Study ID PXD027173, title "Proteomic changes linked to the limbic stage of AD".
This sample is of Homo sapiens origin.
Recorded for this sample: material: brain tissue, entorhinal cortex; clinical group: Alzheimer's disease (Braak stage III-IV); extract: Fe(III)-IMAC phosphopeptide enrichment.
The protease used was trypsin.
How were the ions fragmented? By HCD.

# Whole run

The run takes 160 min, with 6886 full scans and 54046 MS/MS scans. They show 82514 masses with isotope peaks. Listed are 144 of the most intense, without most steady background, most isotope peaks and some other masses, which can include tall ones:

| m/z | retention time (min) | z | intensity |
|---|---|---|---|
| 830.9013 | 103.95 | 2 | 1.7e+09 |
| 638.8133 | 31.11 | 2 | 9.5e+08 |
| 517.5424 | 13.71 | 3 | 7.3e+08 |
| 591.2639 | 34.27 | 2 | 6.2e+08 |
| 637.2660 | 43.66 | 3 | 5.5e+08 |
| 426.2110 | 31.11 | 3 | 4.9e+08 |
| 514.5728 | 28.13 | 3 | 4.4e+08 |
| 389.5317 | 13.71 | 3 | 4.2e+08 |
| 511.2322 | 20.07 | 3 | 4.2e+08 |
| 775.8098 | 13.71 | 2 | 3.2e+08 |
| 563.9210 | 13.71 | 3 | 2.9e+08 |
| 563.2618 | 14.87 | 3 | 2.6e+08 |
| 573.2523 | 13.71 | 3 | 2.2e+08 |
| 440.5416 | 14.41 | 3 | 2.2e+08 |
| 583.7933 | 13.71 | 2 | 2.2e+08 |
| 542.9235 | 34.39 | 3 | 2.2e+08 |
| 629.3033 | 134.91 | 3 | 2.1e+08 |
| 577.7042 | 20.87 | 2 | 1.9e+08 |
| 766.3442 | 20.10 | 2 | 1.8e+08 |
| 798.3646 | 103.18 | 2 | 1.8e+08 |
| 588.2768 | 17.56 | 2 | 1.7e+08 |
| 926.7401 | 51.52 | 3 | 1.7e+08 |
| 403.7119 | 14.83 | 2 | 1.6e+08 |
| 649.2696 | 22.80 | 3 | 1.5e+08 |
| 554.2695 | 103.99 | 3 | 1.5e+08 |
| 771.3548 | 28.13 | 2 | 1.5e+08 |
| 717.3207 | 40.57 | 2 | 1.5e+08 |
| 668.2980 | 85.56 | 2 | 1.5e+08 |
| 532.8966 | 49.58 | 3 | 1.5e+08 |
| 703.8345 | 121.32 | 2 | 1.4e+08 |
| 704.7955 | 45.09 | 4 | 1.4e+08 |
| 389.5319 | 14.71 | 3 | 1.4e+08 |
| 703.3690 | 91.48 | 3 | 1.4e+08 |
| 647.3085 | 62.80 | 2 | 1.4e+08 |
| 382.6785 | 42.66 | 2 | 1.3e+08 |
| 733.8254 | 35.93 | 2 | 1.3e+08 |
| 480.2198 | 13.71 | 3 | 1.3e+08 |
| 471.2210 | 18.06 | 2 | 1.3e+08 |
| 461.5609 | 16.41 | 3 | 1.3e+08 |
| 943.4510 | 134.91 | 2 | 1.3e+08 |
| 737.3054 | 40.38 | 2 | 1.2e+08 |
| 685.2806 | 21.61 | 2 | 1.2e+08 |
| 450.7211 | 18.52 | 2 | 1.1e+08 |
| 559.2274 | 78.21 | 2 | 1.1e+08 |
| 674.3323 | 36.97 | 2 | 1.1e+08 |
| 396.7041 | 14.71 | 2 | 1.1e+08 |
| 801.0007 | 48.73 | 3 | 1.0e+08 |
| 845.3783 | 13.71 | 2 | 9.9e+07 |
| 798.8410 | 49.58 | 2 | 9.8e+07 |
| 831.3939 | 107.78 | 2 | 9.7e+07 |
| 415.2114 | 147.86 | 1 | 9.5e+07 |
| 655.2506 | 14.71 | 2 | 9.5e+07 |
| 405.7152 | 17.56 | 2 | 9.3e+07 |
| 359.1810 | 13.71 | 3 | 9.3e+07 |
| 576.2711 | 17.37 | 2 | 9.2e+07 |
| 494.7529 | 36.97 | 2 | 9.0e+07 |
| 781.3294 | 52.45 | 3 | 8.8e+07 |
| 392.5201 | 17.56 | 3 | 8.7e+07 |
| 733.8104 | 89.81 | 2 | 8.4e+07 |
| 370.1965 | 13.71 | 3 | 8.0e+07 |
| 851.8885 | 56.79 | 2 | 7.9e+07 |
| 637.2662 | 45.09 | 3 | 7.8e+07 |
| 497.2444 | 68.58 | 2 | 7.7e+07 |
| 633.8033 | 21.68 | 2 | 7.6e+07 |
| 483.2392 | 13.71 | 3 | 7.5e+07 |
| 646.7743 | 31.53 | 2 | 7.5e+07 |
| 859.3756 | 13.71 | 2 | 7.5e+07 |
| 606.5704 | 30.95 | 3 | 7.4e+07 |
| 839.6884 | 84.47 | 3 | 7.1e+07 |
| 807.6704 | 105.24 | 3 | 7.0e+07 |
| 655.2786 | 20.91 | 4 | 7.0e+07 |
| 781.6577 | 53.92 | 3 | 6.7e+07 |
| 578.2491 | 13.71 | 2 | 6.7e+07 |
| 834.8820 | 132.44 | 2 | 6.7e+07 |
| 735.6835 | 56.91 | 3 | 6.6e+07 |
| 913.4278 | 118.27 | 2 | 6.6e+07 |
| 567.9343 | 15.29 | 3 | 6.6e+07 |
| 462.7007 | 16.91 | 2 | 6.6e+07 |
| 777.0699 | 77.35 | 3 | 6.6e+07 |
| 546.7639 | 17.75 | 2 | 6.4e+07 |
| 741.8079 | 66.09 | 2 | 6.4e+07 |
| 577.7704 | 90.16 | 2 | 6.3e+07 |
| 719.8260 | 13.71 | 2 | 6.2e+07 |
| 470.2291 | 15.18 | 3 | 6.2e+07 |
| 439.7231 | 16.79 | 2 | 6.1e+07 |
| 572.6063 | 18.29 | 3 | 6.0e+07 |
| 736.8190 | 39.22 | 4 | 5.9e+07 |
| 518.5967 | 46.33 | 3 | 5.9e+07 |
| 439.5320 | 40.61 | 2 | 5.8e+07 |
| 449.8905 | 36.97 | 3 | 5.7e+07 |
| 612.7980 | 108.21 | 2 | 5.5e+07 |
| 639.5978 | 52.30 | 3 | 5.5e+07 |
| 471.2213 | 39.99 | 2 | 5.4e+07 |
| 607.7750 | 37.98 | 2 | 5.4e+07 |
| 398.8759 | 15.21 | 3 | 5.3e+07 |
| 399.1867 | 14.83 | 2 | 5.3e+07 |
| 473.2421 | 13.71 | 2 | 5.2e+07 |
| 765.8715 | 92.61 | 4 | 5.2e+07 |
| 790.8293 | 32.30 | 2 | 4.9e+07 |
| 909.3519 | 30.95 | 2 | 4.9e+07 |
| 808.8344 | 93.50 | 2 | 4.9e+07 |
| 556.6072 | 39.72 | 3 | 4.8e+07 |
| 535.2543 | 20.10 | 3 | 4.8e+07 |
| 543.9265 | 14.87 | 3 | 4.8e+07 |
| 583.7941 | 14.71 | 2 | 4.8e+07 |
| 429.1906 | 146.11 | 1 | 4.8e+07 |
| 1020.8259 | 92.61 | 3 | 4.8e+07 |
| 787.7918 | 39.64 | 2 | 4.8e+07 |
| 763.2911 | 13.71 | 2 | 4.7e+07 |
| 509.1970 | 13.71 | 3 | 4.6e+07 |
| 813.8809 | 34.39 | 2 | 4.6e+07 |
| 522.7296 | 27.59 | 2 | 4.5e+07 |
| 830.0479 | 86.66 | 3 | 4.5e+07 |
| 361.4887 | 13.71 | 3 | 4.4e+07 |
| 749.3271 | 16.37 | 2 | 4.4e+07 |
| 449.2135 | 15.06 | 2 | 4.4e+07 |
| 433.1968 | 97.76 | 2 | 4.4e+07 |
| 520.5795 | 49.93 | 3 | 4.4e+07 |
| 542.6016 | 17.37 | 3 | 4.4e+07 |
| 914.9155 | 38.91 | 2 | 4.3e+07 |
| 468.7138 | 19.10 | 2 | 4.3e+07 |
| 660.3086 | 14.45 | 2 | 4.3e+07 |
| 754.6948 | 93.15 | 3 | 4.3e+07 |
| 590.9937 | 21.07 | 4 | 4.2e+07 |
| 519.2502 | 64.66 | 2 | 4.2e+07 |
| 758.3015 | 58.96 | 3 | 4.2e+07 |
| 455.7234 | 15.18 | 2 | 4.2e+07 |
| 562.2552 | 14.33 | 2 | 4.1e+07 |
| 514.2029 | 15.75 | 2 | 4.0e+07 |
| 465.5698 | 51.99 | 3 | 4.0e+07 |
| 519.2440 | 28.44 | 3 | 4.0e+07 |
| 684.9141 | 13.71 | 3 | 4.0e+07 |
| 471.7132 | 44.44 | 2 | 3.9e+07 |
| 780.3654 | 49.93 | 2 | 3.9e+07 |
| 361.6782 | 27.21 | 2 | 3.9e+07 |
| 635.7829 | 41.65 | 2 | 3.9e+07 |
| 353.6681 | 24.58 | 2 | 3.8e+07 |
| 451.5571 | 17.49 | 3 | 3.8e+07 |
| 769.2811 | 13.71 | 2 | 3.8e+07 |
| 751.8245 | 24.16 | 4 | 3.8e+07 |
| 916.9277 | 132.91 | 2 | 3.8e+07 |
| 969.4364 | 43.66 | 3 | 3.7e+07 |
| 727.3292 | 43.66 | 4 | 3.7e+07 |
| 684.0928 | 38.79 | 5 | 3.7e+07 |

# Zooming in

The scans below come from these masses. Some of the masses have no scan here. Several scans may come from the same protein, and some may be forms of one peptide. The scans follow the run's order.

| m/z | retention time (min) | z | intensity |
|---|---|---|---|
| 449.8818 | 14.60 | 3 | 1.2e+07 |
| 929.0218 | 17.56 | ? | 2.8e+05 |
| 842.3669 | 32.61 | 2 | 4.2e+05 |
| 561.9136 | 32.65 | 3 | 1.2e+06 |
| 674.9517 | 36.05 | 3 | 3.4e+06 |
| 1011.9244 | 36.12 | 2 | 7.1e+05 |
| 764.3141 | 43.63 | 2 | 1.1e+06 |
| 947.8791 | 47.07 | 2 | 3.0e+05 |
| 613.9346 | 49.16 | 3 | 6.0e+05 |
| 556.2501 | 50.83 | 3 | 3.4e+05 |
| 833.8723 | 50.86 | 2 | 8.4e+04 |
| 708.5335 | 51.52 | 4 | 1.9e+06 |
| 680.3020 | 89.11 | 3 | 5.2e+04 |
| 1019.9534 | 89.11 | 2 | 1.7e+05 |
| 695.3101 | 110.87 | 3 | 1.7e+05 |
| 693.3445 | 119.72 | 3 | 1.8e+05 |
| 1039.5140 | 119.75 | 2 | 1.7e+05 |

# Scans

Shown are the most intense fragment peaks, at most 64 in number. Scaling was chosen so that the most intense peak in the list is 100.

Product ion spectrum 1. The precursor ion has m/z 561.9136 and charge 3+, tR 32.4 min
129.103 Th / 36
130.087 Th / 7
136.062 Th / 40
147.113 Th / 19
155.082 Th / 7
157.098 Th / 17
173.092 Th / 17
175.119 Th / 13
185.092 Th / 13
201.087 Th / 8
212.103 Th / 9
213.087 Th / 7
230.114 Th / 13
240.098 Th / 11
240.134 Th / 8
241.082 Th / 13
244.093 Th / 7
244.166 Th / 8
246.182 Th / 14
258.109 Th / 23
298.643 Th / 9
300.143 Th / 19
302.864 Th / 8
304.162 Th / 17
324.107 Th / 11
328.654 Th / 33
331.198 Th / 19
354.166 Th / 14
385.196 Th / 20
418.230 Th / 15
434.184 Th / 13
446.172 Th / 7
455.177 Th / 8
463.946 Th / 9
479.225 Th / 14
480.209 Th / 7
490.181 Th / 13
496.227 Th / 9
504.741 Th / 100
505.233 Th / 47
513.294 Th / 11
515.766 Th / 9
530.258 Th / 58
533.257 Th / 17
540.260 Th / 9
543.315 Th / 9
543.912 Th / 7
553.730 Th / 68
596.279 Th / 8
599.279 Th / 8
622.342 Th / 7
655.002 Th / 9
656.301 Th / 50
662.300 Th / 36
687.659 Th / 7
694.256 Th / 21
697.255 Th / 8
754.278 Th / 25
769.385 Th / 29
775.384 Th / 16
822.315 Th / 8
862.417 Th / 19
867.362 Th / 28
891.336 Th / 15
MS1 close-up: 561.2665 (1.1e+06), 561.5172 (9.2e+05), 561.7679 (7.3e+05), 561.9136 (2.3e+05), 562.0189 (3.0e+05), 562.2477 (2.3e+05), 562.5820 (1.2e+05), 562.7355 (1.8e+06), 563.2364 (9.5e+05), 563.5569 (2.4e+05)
Interpreted peaks:
y6 662.300
y1-H2O 129.103
b6 694.256
y1 147.113
y3 331.198
y8 862.417
y3-H2O^2 157.098
y5 533.257
y7 775.384
y4 418.230
b8-H2O 891.336
b4-H2O 490.181
b2 324.107
b6-H3PO4^2 298.643
b8^2 455.177
b7 822.315
b6-H3PO4 596.279
y1-NH3 130.087
b8-H2O^2 446.172
Sequences that fit:
  RS(ph)PSADQSLEDSPSK, probable, 95%
Source protein: Potassium voltage-gated channel subfamily KQT member 2 (KCNQ2, O43526)

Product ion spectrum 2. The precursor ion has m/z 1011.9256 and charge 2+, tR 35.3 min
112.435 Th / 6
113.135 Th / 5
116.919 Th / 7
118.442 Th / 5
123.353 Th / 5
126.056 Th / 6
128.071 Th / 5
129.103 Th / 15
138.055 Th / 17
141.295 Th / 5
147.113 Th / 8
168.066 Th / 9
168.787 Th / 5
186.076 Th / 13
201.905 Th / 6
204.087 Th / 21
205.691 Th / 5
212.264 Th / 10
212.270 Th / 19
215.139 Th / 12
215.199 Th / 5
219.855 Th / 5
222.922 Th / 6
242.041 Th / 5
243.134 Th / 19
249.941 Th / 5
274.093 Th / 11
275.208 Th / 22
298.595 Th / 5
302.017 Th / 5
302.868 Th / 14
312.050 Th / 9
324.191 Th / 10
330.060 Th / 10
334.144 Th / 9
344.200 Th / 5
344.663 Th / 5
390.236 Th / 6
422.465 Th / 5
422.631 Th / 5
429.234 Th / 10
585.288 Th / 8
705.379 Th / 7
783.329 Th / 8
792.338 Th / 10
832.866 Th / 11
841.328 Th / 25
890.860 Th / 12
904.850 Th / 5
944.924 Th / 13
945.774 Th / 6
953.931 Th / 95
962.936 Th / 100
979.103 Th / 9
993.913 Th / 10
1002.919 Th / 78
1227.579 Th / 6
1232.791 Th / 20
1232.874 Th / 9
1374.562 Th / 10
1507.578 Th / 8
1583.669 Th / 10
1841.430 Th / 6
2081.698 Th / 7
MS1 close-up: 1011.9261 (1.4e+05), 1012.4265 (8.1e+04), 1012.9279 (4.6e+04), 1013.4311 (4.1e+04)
Interpreted peaks:
prec-H3PO4^2 962.936
prec-H2O^2 1002.919
y16^2 841.328
y2 275.208
b2 243.134
y1-H2O 129.103
y17^2 890.860
a2 215.139
b3-H2O 324.191
y16-H3PO4^2 792.338
y16-H3PO4 1583.669
b4 429.234
y1 147.113
y14 1507.578
b6-H2O 585.288
y6 705.379
y3 390.236
Sequences that fit:
  ELVSSSSSGSDS(ph)DSEVDKK, outside chance, 30%
  ELVSSSSSGS(ph)DSDSEVDKK, outside chance, 20%
  ELVSSS(ph)SSGSDSDSEVDKK, outside chance, 15%
  ELVSSSS(ph)SGSDSDSEVDKK, outside chance, 10%
  something unlisted, outside chance, 25%
The site of the modification is ambiguous.
Source protein: Activated RNA polymerase II transcriptional coactivator p15 (SUB1, P53999), if the peptide is right

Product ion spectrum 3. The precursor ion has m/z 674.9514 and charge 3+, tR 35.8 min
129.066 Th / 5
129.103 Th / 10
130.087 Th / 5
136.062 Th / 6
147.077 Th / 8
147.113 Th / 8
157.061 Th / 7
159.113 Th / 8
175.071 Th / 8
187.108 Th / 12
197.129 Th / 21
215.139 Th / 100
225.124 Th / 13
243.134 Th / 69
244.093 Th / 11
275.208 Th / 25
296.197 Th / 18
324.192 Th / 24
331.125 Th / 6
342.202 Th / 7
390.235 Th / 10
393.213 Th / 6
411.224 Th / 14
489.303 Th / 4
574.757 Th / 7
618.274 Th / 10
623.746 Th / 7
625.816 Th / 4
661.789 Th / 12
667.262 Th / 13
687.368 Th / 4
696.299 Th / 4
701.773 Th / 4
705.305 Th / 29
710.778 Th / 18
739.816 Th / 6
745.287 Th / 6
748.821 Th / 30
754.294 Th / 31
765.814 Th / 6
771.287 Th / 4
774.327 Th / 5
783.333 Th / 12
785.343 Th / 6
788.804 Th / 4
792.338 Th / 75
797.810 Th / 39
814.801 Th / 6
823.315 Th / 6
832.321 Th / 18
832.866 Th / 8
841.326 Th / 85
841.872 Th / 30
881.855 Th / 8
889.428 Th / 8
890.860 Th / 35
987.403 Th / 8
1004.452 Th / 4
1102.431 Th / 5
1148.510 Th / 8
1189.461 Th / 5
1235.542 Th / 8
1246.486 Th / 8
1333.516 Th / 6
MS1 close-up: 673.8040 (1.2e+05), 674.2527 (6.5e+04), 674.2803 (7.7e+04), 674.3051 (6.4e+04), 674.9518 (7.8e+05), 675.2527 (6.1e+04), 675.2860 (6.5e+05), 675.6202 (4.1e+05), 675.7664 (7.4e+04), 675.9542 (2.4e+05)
Interpreted peaks:
a2 215.139
y16^2 841.326
y16-H3PO4^2 792.338
b2 243.134
y15^2 797.810
y17^2 890.860
y14^2 754.294
y17-H3PO4^2 841.872
y15-H3PO4^2 748.821
y14-H3PO4^2 705.305
y2 275.208
b3-H2O 324.192
y16-H2O^2 832.321
y13^2 710.778
b4-H2O 411.224
y12^2 667.262
b2-H2O 225.124
y13-H3PO4^2 661.789
y3-NH3^2 187.108
y3 390.235
y12-H3PO4^2 618.274
y1-H2O 129.103
y8 987.403
y11-H3PO4 1148.510
internal SS 175.071
y1 147.113
y17-H2O^2 881.855
y11 1246.486
y12-H3PO4 1235.542
y8-H3PO4 889.428
internal SS-CO 147.077
b3 342.202
internal SS-H2O 157.061
y11^2 623.746
y11-H3PO4^2 574.757
y6 785.343
y12 1333.516
y14-H2O^2 745.287
y10 1189.461
y9 1102.431
y1-NH3 130.087
y15-H2O^2 788.804
y4 489.303
y6-H3PO4 687.368
y9-H3PO4 1004.452
y13-H2O^2 701.773
Sequences that fit:
  ELVSSSSSGSDSDS(ph)EVDKK, secure, 98%
Source protein: Activated RNA polymerase II transcriptional coactivator p15 (SUB1, P53999)

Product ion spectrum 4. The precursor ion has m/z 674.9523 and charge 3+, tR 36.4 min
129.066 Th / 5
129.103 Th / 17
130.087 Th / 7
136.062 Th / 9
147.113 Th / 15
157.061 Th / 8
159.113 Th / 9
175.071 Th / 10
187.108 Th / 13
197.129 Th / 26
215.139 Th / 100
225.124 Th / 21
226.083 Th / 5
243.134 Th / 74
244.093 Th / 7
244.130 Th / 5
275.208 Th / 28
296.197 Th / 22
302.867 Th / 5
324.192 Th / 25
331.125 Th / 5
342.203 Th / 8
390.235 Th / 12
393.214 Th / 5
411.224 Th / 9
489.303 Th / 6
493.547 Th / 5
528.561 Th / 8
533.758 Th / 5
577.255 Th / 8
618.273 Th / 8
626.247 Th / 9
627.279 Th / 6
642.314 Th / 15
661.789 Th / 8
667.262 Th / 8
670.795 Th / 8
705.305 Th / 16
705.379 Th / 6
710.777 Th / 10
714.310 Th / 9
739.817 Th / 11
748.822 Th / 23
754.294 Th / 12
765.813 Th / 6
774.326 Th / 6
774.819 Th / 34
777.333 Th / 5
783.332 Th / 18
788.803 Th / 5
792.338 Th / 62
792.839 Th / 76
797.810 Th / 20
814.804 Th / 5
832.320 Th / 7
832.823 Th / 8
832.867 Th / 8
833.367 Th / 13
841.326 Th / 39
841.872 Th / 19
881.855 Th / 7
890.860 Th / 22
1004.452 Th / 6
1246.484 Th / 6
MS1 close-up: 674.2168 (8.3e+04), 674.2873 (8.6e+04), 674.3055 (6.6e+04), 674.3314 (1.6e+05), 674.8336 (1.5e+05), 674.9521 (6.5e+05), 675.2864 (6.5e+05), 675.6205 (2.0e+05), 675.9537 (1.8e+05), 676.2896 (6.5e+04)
Same precursor as scan 3. A modification may sit on another residue here, which would move the fragments between the two sites. Recurring here: that scan's y4, y11, y12^2, y13^2, y14^2, y15^2, y16^2 and y17^2.
Interpreted peaks:
a2 215.139
y16-H3PO4^2 M+1 792.839
b2 243.134
y16-H3PO4^2 792.338
y16^2 841.326
y2 275.208
b3-H2O 324.192
y15-H3PO4^2 748.822
y17^2 890.860
b2-H2O 225.124
y15^2 797.810
y17-H3PO4^2 841.872
y1-H2O 129.103
y14-H3PO4^2 705.305
y1 147.113
y3-NH3^2 187.108
y14^2 754.294
y3 390.235
internal SS 175.071
y13^2 710.777
b4-H2O 411.224
y16-H2O^2 M+1 832.823
internal SS-H2O 157.061
y12^2 667.262
b3 342.203
y13-H3PO4^2 661.789
y12-H3PO4^2 618.273
y1-NH3 130.087
y16-H2O^2 832.320
y17-H2O^2 881.855
y11 1246.484
y6 705.379
y4 489.303
y9-H3PO4 1004.452
y15-H2O^2 788.803
internal DK 244.130
Sequences that fit:
  ELVSSSSSGSDS(ph)DSEVDKK, uncertain, 60%
  ELVSSSSSGS(ph)DSDSEVDKK, outside chance, 20%
  ELVSSSSS(ph)GSDSDSEVDKK, outside chance, 10%
The site of the modification is ambiguous.
Source protein: Activated RNA polymerase II transcriptional coactivator p15 (SUB1, P53999)

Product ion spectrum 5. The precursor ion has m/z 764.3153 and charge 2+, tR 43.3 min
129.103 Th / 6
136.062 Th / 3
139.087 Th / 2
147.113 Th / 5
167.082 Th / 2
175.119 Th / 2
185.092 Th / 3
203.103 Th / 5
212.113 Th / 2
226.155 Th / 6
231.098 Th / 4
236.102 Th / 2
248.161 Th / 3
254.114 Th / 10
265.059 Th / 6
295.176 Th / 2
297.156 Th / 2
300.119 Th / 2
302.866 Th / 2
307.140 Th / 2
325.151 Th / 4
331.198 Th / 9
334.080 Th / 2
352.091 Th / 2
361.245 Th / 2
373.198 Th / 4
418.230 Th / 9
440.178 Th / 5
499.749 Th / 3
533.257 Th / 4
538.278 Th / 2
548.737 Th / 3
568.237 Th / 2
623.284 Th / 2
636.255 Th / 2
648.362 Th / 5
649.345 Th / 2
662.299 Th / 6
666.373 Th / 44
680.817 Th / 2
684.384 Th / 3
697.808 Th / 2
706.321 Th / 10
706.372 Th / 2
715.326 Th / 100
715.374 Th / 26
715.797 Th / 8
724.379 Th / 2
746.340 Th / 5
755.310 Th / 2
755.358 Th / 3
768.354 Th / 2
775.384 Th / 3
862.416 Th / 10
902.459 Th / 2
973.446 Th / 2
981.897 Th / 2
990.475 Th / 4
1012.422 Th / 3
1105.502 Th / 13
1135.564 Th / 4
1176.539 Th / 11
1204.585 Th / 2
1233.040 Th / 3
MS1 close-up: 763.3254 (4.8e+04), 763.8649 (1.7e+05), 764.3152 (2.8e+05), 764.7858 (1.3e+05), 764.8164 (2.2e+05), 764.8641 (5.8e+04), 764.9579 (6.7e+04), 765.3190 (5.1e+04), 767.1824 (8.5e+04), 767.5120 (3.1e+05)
Compared with scan 1, the neutral mass is about 156.10 Da lighter. Shared peaks include that scan's y1, y3, y4, y5, y6, y7 and y8.
Interpreted peaks:
prec-H3PO4^2 715.326
y10 1105.502
y11 1176.539
y8 862.416
b3-H3PO4 254.114
y4 418.230
y3 331.198
y6 662.299
y1-H2O 129.103
b2 265.059
b5-H3PO4 440.178
y1 147.113
y9 990.475
y5 533.257
b4-H3PO4 325.151
y7 775.384
b10-H3PO4 1012.422
internal PS 185.092
y12-H2O^2 623.284
b2-H3PO4 167.082
b3 352.091
b8-H3PO4 768.354
b3-H2O 334.080
internal DSP 300.119
prec-H2O^2 755.310
b6-H3PO4 568.237
y9-NH3 973.446
y13^2 680.817
Sequences that fit:
  S(ph)PSADQSLEDSPSK, probable, 95%
Source protein: Potassium voltage-gated channel subfamily KQT member 2 (KCNQ2, O43526)

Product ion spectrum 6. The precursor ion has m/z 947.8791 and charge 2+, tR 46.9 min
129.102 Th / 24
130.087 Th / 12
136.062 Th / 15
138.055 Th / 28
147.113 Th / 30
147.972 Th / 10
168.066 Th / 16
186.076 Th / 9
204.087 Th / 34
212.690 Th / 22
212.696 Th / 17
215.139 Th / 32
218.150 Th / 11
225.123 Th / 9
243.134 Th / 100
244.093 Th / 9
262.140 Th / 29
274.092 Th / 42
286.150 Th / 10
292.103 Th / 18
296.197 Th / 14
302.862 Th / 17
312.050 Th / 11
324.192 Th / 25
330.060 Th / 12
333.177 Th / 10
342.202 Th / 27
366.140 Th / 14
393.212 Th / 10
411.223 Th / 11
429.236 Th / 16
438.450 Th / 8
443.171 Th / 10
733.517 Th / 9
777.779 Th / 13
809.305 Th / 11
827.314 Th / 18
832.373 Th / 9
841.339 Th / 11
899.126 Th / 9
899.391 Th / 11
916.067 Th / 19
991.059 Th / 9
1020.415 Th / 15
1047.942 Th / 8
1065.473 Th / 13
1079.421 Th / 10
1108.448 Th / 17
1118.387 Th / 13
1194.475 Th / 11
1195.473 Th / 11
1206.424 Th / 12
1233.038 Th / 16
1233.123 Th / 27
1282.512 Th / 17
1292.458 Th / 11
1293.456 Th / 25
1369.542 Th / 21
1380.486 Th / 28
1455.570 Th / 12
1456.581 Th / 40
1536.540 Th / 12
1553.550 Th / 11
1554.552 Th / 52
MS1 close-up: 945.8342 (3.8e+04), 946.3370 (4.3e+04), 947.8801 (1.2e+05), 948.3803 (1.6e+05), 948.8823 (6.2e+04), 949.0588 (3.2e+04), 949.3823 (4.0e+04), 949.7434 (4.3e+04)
Interpreted peaks:
b2 243.134
a2 215.139
y1 147.113
y2 262.140
b3 342.202
b3-H2O 324.192
y1-H2O 129.102
b4 429.236
y10-H3PO4 1020.415
y10 1118.387
y15-H3PO4 1455.570
y1-NH3 130.087
b4-H2O 411.223
y12-H3PO4 M+1 1195.473
y15 1553.550
y12 1292.458
y12-H3PO4 1194.475
b2-H2O 225.123
Sequences that fit:
  ELVSSSSSGSDSDS(ph)EVDK, uncertain, 40%
  ELVSSSSSGSDS(ph)DSEVDK, outside chance, 30%
  ELVSSSSSGS(ph)DSDSEVDK, outside chance, 15%
The site of the modification is ambiguous.
Source protein: Activated RNA polymerase II transcriptional coactivator p15 (SUB1, P53999)

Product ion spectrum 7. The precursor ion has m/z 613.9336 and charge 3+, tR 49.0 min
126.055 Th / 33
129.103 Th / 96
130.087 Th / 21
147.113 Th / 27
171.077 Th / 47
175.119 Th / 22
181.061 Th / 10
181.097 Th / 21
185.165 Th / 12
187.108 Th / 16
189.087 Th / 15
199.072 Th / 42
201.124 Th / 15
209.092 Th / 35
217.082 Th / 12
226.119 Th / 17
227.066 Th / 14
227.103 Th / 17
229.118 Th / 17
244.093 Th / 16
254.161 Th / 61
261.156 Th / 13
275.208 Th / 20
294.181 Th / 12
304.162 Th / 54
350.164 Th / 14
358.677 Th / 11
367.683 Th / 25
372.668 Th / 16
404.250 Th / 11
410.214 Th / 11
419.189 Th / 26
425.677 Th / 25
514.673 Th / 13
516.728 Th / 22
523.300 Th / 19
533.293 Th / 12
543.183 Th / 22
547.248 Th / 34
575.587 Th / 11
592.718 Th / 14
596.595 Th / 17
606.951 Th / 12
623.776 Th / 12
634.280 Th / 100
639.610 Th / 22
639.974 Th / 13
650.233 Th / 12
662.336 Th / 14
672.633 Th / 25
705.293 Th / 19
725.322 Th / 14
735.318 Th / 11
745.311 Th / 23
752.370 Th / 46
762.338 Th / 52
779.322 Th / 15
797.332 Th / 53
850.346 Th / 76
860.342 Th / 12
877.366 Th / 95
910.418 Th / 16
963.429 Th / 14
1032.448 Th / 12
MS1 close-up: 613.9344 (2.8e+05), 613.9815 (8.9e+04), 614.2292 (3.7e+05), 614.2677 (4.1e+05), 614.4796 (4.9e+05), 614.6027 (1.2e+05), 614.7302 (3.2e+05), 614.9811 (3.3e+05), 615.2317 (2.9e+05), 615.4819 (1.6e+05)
Interpreted peaks:
y5 634.280
y7 877.366
b7 850.346
b2 254.161
y2 304.162
y6 762.338
b7-H3PO4 752.370
y4 547.248
y3 419.189
b7^2 425.677
y6-NH3 745.311
y1 175.119
b5-H3PO4 523.300
internal DL 229.118
y6-H2O^2 372.668
internal DQ 244.093
internal DL-CO 201.124
b8 963.429
y7-NH3 860.342
b6 735.318
b4-H3PO4 410.214
Sequences that fit:
  RPSS(ph)LNDLDQSQDER, uncertain, 50%
  RPS(ph)SLNDLDQSQDER, uncertain, 45%
The site of the modification is ambiguous.
Source protein: Janus kinase and microtubule-interacting protein 3 (JAKMIP3, Q5VZ66)

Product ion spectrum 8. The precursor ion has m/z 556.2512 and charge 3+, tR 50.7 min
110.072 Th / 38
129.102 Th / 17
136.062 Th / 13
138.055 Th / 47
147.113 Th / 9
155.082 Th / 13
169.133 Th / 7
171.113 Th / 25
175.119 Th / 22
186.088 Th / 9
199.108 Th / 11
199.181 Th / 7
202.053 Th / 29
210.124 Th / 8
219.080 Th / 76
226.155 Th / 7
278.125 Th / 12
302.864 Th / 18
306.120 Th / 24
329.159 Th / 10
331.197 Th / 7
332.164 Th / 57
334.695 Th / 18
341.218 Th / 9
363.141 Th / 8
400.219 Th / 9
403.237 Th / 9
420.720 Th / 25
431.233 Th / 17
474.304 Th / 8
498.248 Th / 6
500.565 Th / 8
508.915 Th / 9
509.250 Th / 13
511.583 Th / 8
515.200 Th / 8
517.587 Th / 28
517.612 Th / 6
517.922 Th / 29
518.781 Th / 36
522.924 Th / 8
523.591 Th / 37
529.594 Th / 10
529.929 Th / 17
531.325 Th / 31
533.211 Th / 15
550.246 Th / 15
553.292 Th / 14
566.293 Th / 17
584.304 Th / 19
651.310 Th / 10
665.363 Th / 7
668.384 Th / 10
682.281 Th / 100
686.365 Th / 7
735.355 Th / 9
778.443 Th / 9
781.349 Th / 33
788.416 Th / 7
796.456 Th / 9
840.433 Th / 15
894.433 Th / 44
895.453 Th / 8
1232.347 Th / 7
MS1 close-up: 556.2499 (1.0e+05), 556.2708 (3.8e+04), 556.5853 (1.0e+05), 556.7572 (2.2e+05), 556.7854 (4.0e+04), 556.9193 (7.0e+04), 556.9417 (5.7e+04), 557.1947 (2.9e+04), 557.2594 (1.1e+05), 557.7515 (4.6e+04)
Interpreted peaks:
immonium H 110.072
prec-H3PO4^3 523.591
y10^2 518.781
y5 531.325
y8^2 420.720
b3 306.120
y1 175.119
y6^2 334.695
b6-H3PO4 533.211
y8 840.433
prec-H2O^3 550.246
y11-H3PO4^2 553.292
a3 278.125
y6 668.384
b4 363.141
y4 474.304
Sequences that fit:
  (pyro)-QGHGTS(ph)PVGDHGSLVR, secure, 98%
Source protein: Potassium voltage-gated channel subfamily KQT member 2 (KCNQ2, O43526)

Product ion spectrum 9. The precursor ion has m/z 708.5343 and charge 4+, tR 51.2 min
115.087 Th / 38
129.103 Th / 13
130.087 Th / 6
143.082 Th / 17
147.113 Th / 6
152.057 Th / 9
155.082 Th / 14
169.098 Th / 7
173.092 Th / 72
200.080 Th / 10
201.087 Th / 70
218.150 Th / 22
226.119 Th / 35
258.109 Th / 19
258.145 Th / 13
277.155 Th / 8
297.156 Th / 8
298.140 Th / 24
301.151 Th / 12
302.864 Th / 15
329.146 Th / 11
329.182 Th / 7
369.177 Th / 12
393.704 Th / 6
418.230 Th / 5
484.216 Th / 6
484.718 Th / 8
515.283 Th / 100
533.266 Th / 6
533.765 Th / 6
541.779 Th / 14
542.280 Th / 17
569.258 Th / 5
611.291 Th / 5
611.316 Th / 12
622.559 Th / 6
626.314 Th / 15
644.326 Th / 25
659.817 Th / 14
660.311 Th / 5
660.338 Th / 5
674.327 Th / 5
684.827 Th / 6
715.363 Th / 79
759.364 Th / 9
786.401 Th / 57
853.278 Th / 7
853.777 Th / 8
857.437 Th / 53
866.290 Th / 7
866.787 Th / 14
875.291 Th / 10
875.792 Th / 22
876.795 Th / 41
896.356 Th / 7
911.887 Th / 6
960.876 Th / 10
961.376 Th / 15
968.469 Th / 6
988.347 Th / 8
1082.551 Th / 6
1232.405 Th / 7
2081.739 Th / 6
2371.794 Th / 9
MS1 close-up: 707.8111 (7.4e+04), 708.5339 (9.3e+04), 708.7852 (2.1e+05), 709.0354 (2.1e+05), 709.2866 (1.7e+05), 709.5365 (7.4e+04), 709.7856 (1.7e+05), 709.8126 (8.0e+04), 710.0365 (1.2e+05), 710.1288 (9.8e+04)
Interpreted peaks: nothing assigned
Sequences that fit: no reliable match

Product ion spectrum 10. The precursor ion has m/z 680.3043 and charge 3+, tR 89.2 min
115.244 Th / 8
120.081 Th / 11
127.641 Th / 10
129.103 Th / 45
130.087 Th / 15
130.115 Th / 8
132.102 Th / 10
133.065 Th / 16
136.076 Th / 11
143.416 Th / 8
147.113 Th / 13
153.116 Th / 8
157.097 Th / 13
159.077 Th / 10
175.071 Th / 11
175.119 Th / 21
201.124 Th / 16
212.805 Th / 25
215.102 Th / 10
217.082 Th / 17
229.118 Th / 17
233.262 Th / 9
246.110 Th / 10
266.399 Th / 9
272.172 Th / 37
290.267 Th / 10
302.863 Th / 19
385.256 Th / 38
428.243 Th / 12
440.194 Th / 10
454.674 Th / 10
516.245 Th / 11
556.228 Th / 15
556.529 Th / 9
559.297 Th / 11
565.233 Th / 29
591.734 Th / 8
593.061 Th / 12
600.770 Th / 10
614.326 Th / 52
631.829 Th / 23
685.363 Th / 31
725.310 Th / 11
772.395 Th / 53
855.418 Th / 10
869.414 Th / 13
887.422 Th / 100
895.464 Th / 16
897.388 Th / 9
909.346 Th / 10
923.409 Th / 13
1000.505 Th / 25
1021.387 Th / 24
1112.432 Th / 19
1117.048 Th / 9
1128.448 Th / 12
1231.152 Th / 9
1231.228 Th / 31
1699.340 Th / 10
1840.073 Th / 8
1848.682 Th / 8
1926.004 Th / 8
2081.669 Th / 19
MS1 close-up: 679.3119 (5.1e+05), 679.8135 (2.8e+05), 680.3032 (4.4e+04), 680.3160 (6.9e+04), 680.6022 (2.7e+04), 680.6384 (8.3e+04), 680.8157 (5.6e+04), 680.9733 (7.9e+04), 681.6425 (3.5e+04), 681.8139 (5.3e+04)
Interpreted peaks:
y8 887.422
y7 772.395
y5 614.326
y3 385.256
y2 272.172
y6 685.363
y9 1000.505
b9-H2O 1021.387
y1 175.119
b5-NH3 556.228
y8-H2O 869.414
y13-NH3^2 725.310
b2 215.102
Sequences that fit:
  (ac)-ATDDKTS(ph)PTLDSANDLPR, probable, 85%
  (ac)-ATDDKT(ph)SPTLDSANDLPR, outside chance, 10%
The site of the modification is ambiguous.
Source protein: 1-phosphatidylinositol 3-phosphate 5-kinase (PIKFYVE, Q9Y2I7)

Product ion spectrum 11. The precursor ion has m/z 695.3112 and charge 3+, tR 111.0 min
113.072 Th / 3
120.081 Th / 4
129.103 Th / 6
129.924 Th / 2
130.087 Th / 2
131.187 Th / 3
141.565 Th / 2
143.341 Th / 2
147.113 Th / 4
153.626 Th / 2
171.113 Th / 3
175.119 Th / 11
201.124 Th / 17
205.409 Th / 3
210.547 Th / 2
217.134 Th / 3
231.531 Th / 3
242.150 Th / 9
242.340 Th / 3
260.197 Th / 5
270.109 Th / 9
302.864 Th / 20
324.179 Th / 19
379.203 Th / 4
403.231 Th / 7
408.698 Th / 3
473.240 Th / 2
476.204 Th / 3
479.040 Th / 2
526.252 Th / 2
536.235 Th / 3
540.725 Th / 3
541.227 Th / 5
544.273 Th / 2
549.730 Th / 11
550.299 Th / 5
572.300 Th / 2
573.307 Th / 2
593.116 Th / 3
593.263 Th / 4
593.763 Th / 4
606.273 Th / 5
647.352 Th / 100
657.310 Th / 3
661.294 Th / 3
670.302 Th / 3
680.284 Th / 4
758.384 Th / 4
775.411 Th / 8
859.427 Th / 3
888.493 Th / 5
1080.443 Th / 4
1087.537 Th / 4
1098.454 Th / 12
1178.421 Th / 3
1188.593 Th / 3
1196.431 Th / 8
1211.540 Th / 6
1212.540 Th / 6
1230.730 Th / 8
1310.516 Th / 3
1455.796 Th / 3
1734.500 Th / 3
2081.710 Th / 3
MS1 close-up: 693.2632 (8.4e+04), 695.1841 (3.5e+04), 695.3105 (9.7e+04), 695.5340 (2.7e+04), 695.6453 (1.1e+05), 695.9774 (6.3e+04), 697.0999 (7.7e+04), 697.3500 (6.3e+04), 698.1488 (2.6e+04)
Interpreted peaks:
y5 647.352
y5^2 324.179
b10-H3PO4 1098.454
y1 175.119
b10-H3PO4^2 549.730
internal LQ 242.150
b3-H3PO4 270.109
b10 1196.431
y6 775.411
y3 403.231
b11-H3PO4 M+1 1212.540
b11-H3PO4 1211.540
b11-H3PO4^2 606.273
y4 550.299
y7 888.493
y9-NH3 1087.537
y6-NH3 758.384
immonium F 120.081
y6-H2O^2 379.203
b6-H3PO4 680.284
b12-H3PO4^2 670.302
y10-NH3 1188.593
b10-H2O 1178.421
y9-NH3^2 544.273
internal PFLD 473.240
Sequences that fit:
  S(ph)AEC(cam)LHTTSELQPFLDR, probable, 85%
  SAEC(cam)LHT(ph)TSELQPFLDR, outside chance, 5%
  SAEC(cam)LHTT(ph)SELQPFLDR, outside chance, 5%
The site of the modification is ambiguous.
Source protein: Isoform 3 of Regulating synaptic membrane exocytosis protein 1 (RIMS1, Q86UR5-3) (or a close relative)

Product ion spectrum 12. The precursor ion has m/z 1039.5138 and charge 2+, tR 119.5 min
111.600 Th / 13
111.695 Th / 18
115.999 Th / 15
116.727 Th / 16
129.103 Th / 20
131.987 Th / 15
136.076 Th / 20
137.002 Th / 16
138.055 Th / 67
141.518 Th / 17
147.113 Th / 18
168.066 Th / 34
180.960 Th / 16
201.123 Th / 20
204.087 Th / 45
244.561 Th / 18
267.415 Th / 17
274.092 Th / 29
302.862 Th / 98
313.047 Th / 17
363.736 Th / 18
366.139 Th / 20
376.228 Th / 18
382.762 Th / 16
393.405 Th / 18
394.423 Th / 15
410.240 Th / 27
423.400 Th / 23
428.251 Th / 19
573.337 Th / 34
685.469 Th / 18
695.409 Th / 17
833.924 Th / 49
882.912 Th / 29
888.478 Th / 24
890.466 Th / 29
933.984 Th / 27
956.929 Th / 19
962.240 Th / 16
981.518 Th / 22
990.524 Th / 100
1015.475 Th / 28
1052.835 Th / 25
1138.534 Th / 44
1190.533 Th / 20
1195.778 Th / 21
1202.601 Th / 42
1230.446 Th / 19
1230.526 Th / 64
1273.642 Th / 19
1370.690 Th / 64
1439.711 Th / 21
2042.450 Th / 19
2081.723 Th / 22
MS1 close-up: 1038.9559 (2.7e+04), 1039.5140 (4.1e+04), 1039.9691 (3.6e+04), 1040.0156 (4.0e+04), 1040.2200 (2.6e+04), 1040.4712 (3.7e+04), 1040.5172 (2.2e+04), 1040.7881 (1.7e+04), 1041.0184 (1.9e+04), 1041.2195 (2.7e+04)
Interpreted peaks:
prec-H3PO4^2 990.524
y13 1370.690
y17-H3PO4^2 833.924
y11 1202.601
y5 573.337
y18-H3PO4^2 890.466
y17^2 882.912
y19-H3PO4^2 933.984
b5-H2O 410.240
y8 888.478
y14-H3PO4 1439.711
y1-H2O 129.103
b2 201.123
y12 1273.642
b5 428.251
y1 147.113
Sequences that fit:
  LSLGGIS(ph)PAGQETVDANLQK, secure, 99%
Source protein: Metaxin-3 (MTX3, Q5HYI7)

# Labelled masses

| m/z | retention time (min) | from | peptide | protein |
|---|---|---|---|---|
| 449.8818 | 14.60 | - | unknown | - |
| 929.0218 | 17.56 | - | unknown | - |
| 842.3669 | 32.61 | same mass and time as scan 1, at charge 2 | RS(ph)PSADQSLEDSPSK | KCNQ2 |
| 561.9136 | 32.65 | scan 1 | RS(ph)PSADQSLEDSPSK | KCNQ2 |
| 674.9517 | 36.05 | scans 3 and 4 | ELVSSSSSGSDSDS(ph)EVDKK | SUB1 |
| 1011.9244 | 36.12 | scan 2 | ELVSSSSSGSDS(ph)DSEVDKK (only a guess) | SUB1, if the peptide is right |
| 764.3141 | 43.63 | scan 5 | S(ph)PSADQSLEDSPSK | KCNQ2 |
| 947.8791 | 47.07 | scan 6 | ELVSSSSSGSDSDS(ph)EVDK (site uncertain) | SUB1 |
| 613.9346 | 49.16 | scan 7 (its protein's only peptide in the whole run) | RPSS(ph)LNDLDQSQDER (site uncertain) | JAKMIP3 (rests on one peptide) |
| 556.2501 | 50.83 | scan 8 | (pyro)-QGHGTS(ph)PVGDHGSLVR | KCNQ2 |
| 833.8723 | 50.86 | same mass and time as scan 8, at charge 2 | (pyro)-QGHGTS(ph)PVGDHGSLVR | KCNQ2 |
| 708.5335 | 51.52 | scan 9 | unknown | - |
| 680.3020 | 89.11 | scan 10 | (ac)-ATDDKTS(ph)PTLDSANDLPR (site uncertain) | PIKFYVE |
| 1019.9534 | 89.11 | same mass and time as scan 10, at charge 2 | (ac)-ATDDKTS(ph)PTLDSANDLPR (site uncertain) | PIKFYVE |
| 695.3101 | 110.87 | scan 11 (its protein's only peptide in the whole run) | S(ph)AEC(cam)LHTTSELQPFLDR (site uncertain) | RIMS1 (or a close relative) (rests on one peptide) |
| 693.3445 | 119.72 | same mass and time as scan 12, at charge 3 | LSLGGIS(ph)PAGQETVDANLQK | MTX3 |
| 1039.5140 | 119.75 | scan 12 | LSLGGIS(ph)PAGQETVDANLQK | MTX3 |

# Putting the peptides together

- Scans 1, 5 and 8: 3 peptides of Potassium voltage-gated channel subfamily KQT member 2 (KCNQ2, O43526). These scans cover residues 465-479 and 726-741 of its 872 residues.
- Scans 3, 4 and 6: 2 peptides of Activated RNA polymerase II transcriptional coactivator p15 (SUB1, P53999). These scans cover residues 6-24 of its 127 residues. Scan 2 may belong here too.